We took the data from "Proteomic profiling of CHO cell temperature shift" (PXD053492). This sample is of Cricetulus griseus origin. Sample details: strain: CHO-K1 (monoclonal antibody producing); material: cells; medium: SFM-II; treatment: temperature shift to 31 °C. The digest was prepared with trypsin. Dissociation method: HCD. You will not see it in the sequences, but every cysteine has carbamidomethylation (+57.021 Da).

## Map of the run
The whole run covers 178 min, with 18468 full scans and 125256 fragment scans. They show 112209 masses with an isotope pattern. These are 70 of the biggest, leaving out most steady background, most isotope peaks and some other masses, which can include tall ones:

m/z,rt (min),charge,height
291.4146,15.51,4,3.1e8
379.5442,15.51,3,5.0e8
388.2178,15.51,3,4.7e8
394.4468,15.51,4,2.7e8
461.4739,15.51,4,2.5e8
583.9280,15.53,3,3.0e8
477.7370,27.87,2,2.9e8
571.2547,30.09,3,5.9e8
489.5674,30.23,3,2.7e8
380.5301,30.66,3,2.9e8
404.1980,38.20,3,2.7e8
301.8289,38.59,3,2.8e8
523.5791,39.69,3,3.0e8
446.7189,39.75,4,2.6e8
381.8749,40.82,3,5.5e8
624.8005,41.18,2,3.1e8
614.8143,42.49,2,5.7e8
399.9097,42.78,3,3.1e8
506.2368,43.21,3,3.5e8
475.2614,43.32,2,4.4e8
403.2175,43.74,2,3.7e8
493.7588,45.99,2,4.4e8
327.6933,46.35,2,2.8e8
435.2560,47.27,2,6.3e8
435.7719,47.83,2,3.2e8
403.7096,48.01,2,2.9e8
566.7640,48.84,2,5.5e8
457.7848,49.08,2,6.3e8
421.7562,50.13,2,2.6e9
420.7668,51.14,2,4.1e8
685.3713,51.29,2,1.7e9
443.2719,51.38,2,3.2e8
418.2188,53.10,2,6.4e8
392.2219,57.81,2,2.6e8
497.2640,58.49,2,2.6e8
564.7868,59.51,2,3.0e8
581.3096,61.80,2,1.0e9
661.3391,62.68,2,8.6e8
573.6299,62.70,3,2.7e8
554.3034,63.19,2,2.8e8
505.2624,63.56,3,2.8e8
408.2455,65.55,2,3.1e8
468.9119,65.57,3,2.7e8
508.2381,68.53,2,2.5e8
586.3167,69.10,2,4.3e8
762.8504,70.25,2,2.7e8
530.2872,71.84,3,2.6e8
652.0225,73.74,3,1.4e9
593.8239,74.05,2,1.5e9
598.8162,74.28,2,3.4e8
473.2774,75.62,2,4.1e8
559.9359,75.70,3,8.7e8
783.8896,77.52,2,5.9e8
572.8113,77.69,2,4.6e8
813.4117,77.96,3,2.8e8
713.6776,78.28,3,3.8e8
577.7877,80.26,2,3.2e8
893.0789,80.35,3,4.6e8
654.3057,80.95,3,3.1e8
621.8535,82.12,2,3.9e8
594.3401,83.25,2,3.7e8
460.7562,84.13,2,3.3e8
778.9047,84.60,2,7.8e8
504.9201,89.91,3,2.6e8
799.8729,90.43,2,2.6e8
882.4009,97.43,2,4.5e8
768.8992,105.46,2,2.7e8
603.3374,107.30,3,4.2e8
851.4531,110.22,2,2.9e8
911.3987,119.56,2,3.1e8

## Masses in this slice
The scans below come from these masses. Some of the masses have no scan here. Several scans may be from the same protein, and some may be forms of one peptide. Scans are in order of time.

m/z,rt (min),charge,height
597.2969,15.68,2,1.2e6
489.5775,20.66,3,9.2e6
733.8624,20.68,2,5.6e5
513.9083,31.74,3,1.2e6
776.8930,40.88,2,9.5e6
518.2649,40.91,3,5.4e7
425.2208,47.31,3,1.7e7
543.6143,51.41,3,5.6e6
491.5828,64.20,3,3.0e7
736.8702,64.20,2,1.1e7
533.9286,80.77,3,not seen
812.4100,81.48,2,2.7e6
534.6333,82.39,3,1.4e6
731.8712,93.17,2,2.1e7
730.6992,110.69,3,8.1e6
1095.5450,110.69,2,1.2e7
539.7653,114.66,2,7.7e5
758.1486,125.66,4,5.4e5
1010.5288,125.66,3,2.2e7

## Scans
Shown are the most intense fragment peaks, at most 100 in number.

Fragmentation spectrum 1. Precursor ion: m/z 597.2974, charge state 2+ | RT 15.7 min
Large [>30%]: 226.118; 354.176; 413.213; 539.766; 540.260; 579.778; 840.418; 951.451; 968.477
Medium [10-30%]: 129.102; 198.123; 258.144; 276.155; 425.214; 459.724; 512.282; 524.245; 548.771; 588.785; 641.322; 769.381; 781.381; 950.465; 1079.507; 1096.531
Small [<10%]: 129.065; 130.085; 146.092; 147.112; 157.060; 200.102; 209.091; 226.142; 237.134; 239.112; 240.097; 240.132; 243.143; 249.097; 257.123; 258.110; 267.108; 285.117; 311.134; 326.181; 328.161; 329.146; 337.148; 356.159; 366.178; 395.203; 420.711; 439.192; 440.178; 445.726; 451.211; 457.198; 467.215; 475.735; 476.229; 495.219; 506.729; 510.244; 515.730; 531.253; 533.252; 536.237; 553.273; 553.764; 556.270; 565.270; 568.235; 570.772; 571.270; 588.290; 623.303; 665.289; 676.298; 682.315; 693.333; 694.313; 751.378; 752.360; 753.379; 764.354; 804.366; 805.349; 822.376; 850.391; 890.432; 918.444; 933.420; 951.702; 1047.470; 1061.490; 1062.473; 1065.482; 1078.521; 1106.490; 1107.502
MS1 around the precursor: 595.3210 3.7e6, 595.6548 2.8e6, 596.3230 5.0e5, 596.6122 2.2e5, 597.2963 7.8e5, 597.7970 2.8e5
Ranked matches:
#1 PQQAQEVHEK: confident
Source protein: Triosephosphate isomerase (A0A8C2N272)
Annotated peaks: y1 147.112; y2 276.155; y3 413.213; y4 512.282; y5 641.322; y6 769.381; y7 840.418; y7(2+) 420.711; y8 968.477; y9 1096.531; y9(2+) 548.771; b2 226.118; b3 354.176; b4 425.214; b5 553.273; b6 682.315; b7 781.381; b8 918.444; b8(2+) 459.724; b9(2+) 524.245; y1-H2O 129.102; y1-NH3 130.085; y2-H2O 258.144; y3-H2O 395.203; y6-H2O 751.378; y6-NH3 752.360; y8-H2O 950.465; y8-NH3 951.451; y8-H2O(2+) 475.735; y8-NH3(2+) 476.229; y9-H2O 1078.521; y9-NH3 1079.507; y9-H2O(2+) 539.766; y9-NH3(2+) 540.260; b2-NH3 209.091; b3-NH3 337.148; b6-NH3 665.289; b7-NH3 764.354; b8-NH3(2+) 451.211; b9-NH3(2+) 515.730; a2 198.123; a3 326.181; precursor-H2O(2+) 588.290; precursor-NH3(2+) 588.785; int QA 200.102; int VH 237.134; int HE-CO 239.112; int QE-H2O 240.097; int HE-H2O 249.097; int QQ 257.123; int QE 258.110; int HE 267.108; int AQE-H2O 311.134; int QQA 328.161; int AQE 329.146; int EVH 366.178; int EVHE 495.219

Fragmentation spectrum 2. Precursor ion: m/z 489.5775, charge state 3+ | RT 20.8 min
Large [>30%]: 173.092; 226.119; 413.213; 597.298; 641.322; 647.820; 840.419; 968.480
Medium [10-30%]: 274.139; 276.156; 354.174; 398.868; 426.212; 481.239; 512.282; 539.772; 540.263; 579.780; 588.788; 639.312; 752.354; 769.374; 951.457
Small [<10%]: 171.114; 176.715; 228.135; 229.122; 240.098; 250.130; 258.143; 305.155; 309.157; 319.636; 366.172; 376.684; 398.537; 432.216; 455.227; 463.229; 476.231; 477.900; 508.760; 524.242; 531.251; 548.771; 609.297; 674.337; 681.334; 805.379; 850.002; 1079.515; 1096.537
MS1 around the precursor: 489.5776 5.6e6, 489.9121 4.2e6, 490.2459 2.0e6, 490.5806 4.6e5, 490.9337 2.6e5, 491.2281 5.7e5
Relative to scan 1, the neutral mass is about 273.13 Da heavier. The peaks in common include scan 1's y2, y3, y4, y5, y7, y8, y9 and y9(2+).
Ranked matches:
#1 TATPQQAQEVHEK: confident
Source protein: Triosephosphate isomerase (A0A8C2N272)
Annotated peaks: y2 276.156; y3 413.213; y4 512.282; y5 641.322; y7 840.419; y8 968.480; y9 1096.537; y9(2+) 548.771; y10(2+) 597.298; y10(3+) 398.537; y11(2+) 647.820; y11(3+) 432.216; b2 173.092; b3 274.139; y2-H2O 258.143; y6-NH3 752.354; y6-NH3(2+) 376.684; y8-NH3 951.457; y8-NH3(2+) 476.231; y9-NH3 1079.515; y9-H2O(2+) 539.772; y9-NH3(2+) 540.263; y10-NH3(2+) 588.788; y11-NH3(2+) 639.312; y12-H2O(2+) 674.337; b5-H2O 481.239; b6-H2O 609.297; int PQ 226.119; int PQQ 354.174; int TPQQ 455.227

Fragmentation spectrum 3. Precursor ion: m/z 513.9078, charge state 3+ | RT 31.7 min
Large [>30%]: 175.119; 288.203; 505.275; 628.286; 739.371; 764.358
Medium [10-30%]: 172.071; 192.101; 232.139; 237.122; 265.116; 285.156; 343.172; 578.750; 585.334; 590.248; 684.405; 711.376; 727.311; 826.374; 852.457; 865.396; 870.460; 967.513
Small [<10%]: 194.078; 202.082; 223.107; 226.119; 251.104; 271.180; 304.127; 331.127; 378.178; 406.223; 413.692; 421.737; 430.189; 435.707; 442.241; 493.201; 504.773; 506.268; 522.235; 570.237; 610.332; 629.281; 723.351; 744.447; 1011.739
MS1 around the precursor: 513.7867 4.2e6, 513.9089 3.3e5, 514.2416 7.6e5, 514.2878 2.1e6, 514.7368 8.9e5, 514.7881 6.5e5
Ranked matches:
#1 NGLVNSEVHNEDGR: confident
Source protein: Transmembrane protein 106B (Tmem106b, G3GW36)
Annotated peaks: y1 175.119; y2 232.139; y5 590.248; y6 727.311; y7 826.374; y7(2+) 413.692; y10(2+) 578.750; y11(2+) 628.286; b2 172.071; b3 285.156; y10-NH3(2+) 570.237; int VNSE 430.189
Another precursor seems to contribute: RGEVPAELR, 2+, precursor 513.79. Ions: y2 288.203; b3 343.172; b4 442.241; y5 585.334; b6 610.332; y6 684.405; b7 739.371; b8 852.457; y8 870.460

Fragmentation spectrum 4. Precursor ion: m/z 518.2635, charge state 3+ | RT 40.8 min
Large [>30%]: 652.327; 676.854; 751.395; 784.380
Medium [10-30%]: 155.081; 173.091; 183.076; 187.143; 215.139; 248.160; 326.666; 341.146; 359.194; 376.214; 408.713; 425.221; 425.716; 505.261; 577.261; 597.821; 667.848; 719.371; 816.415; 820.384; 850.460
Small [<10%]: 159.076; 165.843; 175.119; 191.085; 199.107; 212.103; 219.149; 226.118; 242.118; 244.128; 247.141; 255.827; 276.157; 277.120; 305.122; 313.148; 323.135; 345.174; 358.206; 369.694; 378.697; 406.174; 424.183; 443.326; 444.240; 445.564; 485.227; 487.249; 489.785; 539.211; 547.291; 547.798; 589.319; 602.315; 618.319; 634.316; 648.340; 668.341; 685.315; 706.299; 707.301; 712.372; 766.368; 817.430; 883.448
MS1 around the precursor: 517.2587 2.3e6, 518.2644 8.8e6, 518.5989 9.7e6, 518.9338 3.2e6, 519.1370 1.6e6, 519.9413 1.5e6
Ranked matches:
#1 EAGTTDKVVFEQTK: confident
Source protein: Triosephosphate isomerase (A0A8C2N272)
Annotated peaks: y2 248.160; y3 376.214; y4 505.261; y5 652.327; y5(2+) 326.666; y6 751.395; y7 850.460; y8(2+) 489.785; y9(2+) 547.291; y10(2+) 597.821; y11(2+) 648.340; y12(2+) 676.854; y13(2+) 712.372; y3-H2O 358.206; y3-NH3 359.194; y4-H2O 487.249; y4-H2O(2+) 244.128; y5-H2O 634.316; y12-H2O(2+) 667.848; y12-NH3(2+) 668.341; b2-H2O 183.076; b4-H2O 341.146; b7-H2O 685.315; b8-H2O 784.380; b9-H2O 883.448; a2 173.091; int GT 159.076; int VF-CO 219.149; int VF 247.141; int FE 277.120; int TDK 345.174; int TDKV 444.240; y9(2+)+i 547.798

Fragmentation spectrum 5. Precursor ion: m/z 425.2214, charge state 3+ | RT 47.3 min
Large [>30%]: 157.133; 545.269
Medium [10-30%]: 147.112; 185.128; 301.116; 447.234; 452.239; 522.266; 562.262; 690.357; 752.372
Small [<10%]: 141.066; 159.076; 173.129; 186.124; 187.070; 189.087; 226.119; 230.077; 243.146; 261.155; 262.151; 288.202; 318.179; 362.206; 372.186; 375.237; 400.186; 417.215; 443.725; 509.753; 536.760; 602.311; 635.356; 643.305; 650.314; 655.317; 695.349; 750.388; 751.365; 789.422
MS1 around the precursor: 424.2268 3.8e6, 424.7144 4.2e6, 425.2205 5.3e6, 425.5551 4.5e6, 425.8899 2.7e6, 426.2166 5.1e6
Ranked matches:
#1 AIADNVKDWNK: confident
Source protein: Triosephosphate isomerase (A0A8C2N272)
Annotated peaks: y1 147.112; y2 261.155; y3 447.234; y4 562.262; y5 690.357; y6 789.422; y7(2+) 452.239; y8(2+) 509.753; y9(2+) 545.269; b2 185.128; y2-H2O 243.146; y7-NH3(2+) 443.725; y9-NH3(2+) 536.760; a2 157.133; int AD-CO 159.076; int AD 187.070; int DN 230.077; int ADN 301.116

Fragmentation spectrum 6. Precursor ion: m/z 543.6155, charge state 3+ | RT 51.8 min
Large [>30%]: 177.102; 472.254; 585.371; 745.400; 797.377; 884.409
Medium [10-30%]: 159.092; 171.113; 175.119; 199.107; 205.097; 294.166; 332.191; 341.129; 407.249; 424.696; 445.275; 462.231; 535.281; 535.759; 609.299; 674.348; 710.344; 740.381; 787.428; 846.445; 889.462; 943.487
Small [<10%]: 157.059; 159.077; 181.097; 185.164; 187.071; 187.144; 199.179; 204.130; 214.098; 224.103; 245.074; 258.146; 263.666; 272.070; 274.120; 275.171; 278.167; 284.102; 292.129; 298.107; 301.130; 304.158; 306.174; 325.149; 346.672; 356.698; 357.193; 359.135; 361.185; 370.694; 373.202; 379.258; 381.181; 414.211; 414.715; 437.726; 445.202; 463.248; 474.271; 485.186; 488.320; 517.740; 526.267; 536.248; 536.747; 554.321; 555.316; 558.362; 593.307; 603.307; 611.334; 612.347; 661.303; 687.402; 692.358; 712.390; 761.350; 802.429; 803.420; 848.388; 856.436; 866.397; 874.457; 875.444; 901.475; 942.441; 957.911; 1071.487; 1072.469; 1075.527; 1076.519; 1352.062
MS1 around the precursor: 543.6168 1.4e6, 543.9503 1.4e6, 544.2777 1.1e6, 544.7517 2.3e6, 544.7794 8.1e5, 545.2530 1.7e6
Ranked matches:
#1 RHIFGESDELIGQK: confident
Source protein: Triosephosphate isomerase (A0A8C2N272)
Annotated peaks: y2 275.171; y3 332.191; y4 445.275; y5 558.362; y6 687.402; y7 802.429; y8 889.462; y10 1075.527; b2 294.166; b3 407.249; b3(2+) 204.130; b4 554.321; b5 611.334; b5(2+) 306.174; b6 740.381; b6(2+) 370.694; b7(2+) 414.211; b8 942.441; b9 1071.487; b9(2+) 536.248; y2-NH3 258.146; a3 379.258; a6 712.390; b7(2+)+i 414.715; b9(2+)+i 536.747

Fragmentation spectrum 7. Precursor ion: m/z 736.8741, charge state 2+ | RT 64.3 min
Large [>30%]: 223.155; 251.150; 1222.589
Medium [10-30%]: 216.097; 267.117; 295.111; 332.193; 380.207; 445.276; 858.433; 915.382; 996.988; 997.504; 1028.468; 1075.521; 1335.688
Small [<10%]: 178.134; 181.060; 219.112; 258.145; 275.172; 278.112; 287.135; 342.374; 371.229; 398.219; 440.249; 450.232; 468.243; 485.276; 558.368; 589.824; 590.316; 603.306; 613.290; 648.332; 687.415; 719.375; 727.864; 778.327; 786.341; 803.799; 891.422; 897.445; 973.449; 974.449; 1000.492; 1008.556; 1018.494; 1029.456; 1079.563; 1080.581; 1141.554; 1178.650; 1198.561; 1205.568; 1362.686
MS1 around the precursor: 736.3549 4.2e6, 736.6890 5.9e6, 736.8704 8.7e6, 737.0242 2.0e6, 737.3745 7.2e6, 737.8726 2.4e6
Relative to scan 6, the neutral mass is about 156.09 Da lighter. The peaks in common include that scan's y2, y3, y4, y5 and y10. Moved by the same mass: that scan's b4 to 398.219 (b3 here), b8 to 786.341 (b7 here), b9 to 915.382 (b8 here).
Ranked matches:
#1 HIFGESDELIGQK: confident
Source protein: Triosephosphate isomerase (A0A8C2N272)
Annotated peaks: y2 275.172; y3 332.193; y4 445.276; y5 558.368; y9 1018.494; y10 1075.521; y11 1222.589; y12 1335.688; b2 251.150; b3 398.219; b7 786.341; b8 915.382; b9 1028.468; b10 1141.554; b11 1198.561; y2-NH3 258.145; y9-H2O 1000.492; y11-NH3 1205.568; b3-H2O 380.207; a2 223.155; precursor-H2O(2+) 727.864

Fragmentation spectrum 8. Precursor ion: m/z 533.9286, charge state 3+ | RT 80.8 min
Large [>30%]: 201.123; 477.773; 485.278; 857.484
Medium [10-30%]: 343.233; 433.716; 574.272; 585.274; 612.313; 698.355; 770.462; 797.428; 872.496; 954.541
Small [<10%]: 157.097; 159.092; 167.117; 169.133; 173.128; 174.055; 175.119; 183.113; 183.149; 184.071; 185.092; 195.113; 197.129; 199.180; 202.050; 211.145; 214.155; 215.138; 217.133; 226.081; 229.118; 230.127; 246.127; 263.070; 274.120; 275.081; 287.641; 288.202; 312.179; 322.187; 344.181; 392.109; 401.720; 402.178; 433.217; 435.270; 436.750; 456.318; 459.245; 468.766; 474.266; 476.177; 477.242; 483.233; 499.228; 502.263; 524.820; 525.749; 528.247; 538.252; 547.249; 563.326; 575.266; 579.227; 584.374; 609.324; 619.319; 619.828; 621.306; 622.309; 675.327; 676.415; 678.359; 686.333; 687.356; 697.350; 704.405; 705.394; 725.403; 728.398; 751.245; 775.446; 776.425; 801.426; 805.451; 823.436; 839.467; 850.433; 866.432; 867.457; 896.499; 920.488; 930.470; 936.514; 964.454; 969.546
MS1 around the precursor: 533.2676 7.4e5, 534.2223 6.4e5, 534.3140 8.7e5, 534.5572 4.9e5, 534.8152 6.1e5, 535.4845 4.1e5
Ranked matches:
#1 DLGAEW(diox)VVLGHSER: likely
Source protein: Triosephosphate isomerase (A0A8C2N272), if the peptide is right
Annotated peaks: y1 175.119; y4 528.247; y5 585.274; y6 698.355; y7 797.428; y8 896.499; y10(2+) 622.309; y12(2+) 686.333; b2 229.118; a2 201.123; immonium W 159.092

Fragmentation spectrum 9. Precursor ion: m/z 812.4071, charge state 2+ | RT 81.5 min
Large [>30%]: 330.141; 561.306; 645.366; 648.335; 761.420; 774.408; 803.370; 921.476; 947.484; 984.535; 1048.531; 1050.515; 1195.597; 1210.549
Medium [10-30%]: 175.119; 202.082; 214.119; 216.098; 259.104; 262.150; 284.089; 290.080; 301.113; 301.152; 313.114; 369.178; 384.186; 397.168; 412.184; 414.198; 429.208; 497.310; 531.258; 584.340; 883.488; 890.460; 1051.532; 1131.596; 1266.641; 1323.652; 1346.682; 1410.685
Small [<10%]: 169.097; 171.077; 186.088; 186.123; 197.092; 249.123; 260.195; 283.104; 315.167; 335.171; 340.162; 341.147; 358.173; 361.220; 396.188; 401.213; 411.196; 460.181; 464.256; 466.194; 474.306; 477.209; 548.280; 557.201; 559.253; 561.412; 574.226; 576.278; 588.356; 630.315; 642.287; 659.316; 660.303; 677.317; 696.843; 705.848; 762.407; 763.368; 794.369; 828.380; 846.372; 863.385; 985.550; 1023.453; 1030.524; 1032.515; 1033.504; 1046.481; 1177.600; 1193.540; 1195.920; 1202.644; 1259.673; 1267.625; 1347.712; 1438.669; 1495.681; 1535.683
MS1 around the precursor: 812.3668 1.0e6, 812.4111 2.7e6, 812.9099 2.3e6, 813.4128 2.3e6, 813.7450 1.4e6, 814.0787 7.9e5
Ranked matches:
#1 VNSGAFTGEISPGM(ox)IK: confident
Source protein: Triosephosphate isomerase (A0A8C2N272)
Annotated peaks: y2 260.195; y4 464.256; y5 561.306; y6 648.335; y7 761.420; y8 890.460; y9 947.484; y10 1048.531; y11 1195.597; y12 1266.641; y13 1323.652; y14 1410.685; y14(2+) 705.848; b2 214.119; b3 301.152; b4 358.173; b5 429.208; b6 576.278; b7 677.317; b9 863.385; y5-CH4SO 497.310; y6-CH4SO 584.340; y9-CH4SO 883.488; y10-CH4SO 984.535; y10-H2O 1030.524; y11-CH4SO 1131.596; y11-H2O 1177.600; y12-CH4SO 1202.644; y14-H2O(2+) 696.843; b2-NH3 197.092; b4-H2O 340.162; b4-NH3 341.147; b5-H2O 411.196; b5-NH3 412.184; b6-NH3 559.253; b7-H2O 659.316; b7-NH3 660.303; b9-NH3 846.372; b11-NH3 1046.481; a2 186.123; a5 401.213; a6 548.280; int NS 202.082; int SGA 216.098; int FT 249.123; int NSG 259.104; int NSGA 330.141
Another precursor seems to contribute: QGDLCEFEGNLVSR, 2+, precursor 812.37. Ions: y1 175.119; b2 186.088; y2 262.150; b3 301.113; y3 361.220; b4 414.198; y4 474.306; b5 574.226; y6 645.366; y7 774.408; y8 921.476; y9 1050.515; y10 1210.549; y13 1495.681

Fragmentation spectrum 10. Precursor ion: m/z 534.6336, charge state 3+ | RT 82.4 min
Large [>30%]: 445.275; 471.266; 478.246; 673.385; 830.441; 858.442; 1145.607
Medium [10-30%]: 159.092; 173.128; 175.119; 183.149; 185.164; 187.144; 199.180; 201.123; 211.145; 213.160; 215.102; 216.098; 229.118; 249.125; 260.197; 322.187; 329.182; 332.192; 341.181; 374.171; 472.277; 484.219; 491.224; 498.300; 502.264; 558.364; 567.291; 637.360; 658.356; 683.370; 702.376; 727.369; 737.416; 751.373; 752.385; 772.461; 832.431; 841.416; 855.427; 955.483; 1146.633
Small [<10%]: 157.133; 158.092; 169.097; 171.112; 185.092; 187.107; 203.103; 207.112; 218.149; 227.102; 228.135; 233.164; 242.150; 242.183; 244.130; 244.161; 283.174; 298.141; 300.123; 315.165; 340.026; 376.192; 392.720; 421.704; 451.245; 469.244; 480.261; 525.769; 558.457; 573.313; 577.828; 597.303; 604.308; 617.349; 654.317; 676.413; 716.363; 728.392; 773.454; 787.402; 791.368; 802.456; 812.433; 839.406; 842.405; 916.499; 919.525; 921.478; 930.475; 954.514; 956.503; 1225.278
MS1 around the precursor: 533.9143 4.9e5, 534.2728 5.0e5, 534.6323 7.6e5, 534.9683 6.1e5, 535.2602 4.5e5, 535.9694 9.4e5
Ranked matches:
#1 GASLKPEFVDIINAK: confident
Source protein: Triosephosphate isomerase (A0A8C2N272)
Annotated peaks: y2 218.149; y3 332.192; y4 445.275; y5 558.364; y6 673.385; y7 772.461; y8 919.525; y10 1145.607; y10(2+) 573.313; y11(2+) 637.360; y13(2+) 737.416; b3 216.098; b4 329.182; b7 683.370; b8 830.441; b14(2+) 728.392; y2-NH3 201.123; y3-NH3 315.165; b8-H2O 812.433; int PEF 374.171; int KPEF 502.264

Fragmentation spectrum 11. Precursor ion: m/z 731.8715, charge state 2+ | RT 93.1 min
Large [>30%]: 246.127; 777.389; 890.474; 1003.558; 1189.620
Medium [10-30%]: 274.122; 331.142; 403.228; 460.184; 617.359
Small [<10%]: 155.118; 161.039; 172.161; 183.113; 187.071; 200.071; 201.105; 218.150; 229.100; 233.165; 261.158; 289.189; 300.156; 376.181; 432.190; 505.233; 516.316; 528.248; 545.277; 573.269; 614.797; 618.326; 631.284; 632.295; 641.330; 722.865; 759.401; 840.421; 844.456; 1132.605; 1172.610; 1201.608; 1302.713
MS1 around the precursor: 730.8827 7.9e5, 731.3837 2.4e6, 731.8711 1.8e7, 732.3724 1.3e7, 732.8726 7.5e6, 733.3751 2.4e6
Ranked matches:
#1 CLGELICTLNAAK: confident
Source protein: Triosephosphate isomerase (A0A8C2N272)
Annotated peaks: y2 218.150; y3 289.189; y4 403.228; y5 516.316; y6 617.359; y7 777.389; y8 890.474; y9 1003.558; y10 1132.605; y11 1189.620; y12 1302.713; b2 274.122; b3 331.142; b4 460.184; b5 573.269; a2 246.127; a4 432.190; a5 545.277; precursor-H2O(2+) 722.865; int GE 187.071; int LGE 300.156

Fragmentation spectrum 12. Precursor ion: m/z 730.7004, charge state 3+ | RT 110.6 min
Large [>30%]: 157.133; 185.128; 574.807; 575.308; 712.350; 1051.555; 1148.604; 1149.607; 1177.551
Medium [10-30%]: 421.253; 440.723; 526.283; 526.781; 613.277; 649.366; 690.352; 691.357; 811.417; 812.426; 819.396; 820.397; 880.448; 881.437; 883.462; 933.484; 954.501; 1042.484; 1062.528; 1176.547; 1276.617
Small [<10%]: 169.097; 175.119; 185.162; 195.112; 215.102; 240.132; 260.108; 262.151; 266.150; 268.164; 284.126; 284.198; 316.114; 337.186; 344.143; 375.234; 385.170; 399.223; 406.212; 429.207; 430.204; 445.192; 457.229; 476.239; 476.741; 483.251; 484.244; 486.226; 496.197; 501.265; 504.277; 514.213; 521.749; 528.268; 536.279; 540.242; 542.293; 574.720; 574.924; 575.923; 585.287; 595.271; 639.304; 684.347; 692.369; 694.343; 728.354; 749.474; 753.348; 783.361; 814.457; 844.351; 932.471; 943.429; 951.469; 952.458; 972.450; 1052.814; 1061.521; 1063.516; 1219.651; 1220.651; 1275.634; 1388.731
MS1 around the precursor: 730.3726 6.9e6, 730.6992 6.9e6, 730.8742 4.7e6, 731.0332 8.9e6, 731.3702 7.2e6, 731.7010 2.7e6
Ranked matches:
#1 VPADTEVVCAPPAAYIDFVR: confident
Source protein: Triosephosphate isomerase (A0A8C2N272)
Annotated peaks: y1 175.119; y3 421.253; y4 536.279; y5 649.366; y6 812.426; y7 883.462; y8 954.501; y9 1051.555; y9(2+) 526.283; y10 1148.604; y10(2+) 574.807; y11 1219.651; y12(2+) 690.352; b3 268.164; b5 484.244; b6 613.277; b7 712.350; b8 811.417; b10 1042.484; b6-H2O 595.271; b7-H2O 694.343; a6 585.287; int PAA 240.132; int APP 266.150; int PAD 284.126; int APPA 337.186; int PADT 385.170; int DTEV 445.192; int PADTE 514.213; y9(2+)+i 526.781; y10(2+)+i 575.308; y10+i 1149.607; y11+i 1220.651
Another precursor seems to contribute: ALVDELEWEISR, 2+, precursor 730.37. Ions: b2 185.128; y2 262.151; b3 284.198; y3 375.234; b4 399.223; y4 504.277; b5 528.268; y6 819.396; y8 1061.521; y9 1176.547

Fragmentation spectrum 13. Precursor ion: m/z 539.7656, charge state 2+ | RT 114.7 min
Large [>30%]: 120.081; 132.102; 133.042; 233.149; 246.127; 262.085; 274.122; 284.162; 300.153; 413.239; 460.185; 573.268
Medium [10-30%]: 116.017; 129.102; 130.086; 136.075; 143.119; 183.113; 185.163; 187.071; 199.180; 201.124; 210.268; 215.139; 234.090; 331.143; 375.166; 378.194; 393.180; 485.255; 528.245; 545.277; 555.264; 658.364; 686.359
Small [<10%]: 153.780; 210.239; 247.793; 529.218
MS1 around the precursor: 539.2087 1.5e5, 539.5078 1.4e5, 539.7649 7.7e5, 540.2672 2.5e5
Against scan 11, this peptide measures about 384.21 Da lighter. The peaks in common include scan 11's b2, b3, b4 and b5. Shifted by that mass: that scan's y5 to 132.102 (y1 here), y6 to 233.149 (y2 here), y7 to 393.180 (y3 here).
Ranked matches:
#1 CLGELICTL: confident
Source protein: Triosephosphate isomerase (A0A8C2N272)
Annotated peaks: y1 132.102; y2 233.149; y3 393.180; b2 274.122; b3 331.143; b4 460.185; b5 573.268; b6 686.359; y2-H2O 215.139; y3-H2O 375.166; b5-H2O 555.264; a1 133.042; a2 246.127; a5 545.277; a6 658.364; int GE 187.071; int CT-CO 234.090; int CT 262.085; int LGE 300.153; int LGEL 413.239

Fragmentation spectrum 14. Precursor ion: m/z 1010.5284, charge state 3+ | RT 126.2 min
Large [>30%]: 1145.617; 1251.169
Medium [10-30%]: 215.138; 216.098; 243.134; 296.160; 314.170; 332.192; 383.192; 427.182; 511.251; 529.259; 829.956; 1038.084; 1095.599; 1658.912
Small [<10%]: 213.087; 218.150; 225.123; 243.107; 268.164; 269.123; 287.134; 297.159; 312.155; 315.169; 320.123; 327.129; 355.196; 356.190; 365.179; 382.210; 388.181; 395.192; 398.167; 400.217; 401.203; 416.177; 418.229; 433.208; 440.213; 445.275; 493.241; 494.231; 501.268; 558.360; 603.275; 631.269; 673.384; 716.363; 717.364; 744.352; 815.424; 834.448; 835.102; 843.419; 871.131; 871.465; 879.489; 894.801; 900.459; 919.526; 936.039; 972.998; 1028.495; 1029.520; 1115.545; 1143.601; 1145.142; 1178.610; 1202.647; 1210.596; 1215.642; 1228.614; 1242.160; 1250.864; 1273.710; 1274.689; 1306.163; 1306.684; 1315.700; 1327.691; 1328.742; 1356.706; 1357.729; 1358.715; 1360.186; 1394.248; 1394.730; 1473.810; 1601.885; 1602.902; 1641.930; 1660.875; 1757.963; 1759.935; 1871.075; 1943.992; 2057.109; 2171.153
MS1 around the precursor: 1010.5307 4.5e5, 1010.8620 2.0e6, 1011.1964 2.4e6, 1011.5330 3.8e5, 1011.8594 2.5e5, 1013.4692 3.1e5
Compared with scan 10, the neutral mass is about 1427.68 Da heavier. Recurring here: scan 10's y2, y3, y4, y5, y6, y8 and y10.
Ranked matches:
#1 ELASQPDVDGFLVGGASLKPEFVDIINAK: confident
Source protein: Triosephosphate isomerase (A0A8C2N272)
Annotated peaks: y2 218.150; y3 332.192; y4 445.275; y5 558.360; y6 673.384; y8 919.526; y10 1145.617; y11 1273.710; y13 1473.810; y15 1601.885; y16 1658.912; y16(2+) 829.956; y17 1757.963; y17(2+) 879.489; y18 1871.075; y18(2+) 936.039; y20(2+) 1038.084; y21(2+) 1095.599; y22(2+) 1145.142; y23(2+) 1202.647; y24(2+) 1251.169; y26(2+) 1358.715; y27(2+) 1394.248; b2 243.134; b3 314.170; b4 401.203; b5 529.259; y3-NH3 315.169; y24-H2O(2+) 1242.160; y25-NH3(2+) 1306.684; b2-H2O 225.123; b3-H2O 296.160; b4-H2O 383.192; b5-H2O 511.251; a2 215.138; a5 501.268; int PD 213.087; int SQ 216.098; int ASQ-H2O 269.123; int ASQ 287.134; int PDV 312.155; int DGF 320.123; int KPE 355.196; int LASQ 400.217; int PDVD 427.182; int DGFL 433.208; int QPDV 440.213; int PDVDGF 631.269; y15+i 1602.902

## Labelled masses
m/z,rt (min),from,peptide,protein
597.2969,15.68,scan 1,PQQAQEVHEK,Triosephosphate isomerase (A0A8C2N272)
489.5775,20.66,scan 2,TATPQQAQEVHEK,Triosephosphate isomerase (A0A8C2N272)
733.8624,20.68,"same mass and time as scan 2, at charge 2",TATPQQAQEVHEK,Triosephosphate isomerase (A0A8C2N272)
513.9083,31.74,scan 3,NGLVNSEVHNEDGR,Tmem106b
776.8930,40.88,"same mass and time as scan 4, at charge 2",EAGTTDKVVFEQTK,Triosephosphate isomerase (A0A8C2N272)
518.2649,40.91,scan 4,EAGTTDKVVFEQTK,Triosephosphate isomerase (A0A8C2N272)
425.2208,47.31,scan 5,AIADNVKDWNK,Triosephosphate isomerase (A0A8C2N272)
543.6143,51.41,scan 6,RHIFGESDELIGQK,Triosephosphate isomerase (A0A8C2N272)
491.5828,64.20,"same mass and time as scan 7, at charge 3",HIFGESDELIGQK,Triosephosphate isomerase (A0A8C2N272)
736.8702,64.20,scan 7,HIFGESDELIGQK,Triosephosphate isomerase (A0A8C2N272)
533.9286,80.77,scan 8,DLGAEW(diox)VVLGHSER (uncertain),"Triosephosphate isomerase (A0A8C2N272), if the peptide is right"
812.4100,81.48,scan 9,VNSGAFTGEISPGM(ox)IK,Triosephosphate isomerase (A0A8C2N272)
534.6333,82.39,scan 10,GASLKPEFVDIINAK,Triosephosphate isomerase (A0A8C2N272)
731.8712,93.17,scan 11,CLGELICTLNAAK,Triosephosphate isomerase (A0A8C2N272)
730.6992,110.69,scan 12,VPADTEVVCAPPAAYIDFVR,Triosephosphate isomerase (A0A8C2N272)
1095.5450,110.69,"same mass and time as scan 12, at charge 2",VPADTEVVCAPPAAYIDFVR,Triosephosphate isomerase (A0A8C2N272)
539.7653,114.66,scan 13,CLGELICTL,Triosephosphate isomerase (A0A8C2N272)
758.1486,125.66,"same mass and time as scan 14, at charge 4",ELASQPDVDGFLVGGASLKPEFVDIINAK,Triosephosphate isomerase (A0A8C2N272)
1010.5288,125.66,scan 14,ELASQPDVDGFLVGGASLKPEFVDIINAK,Triosephosphate isomerase (A0A8C2N272)

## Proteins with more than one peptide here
- Scans 1, 2, 4, 5, 6, 7, 9, 10, 11, 12, 13 and 14: 12 peptides of Triosephosphate isomerase (A0A8C2N272). These scans cover residues 58-90, 107-122, 137-150, 173-197, 213-225 and 257-285 of its 286 residues. Scan 8 may belong here too.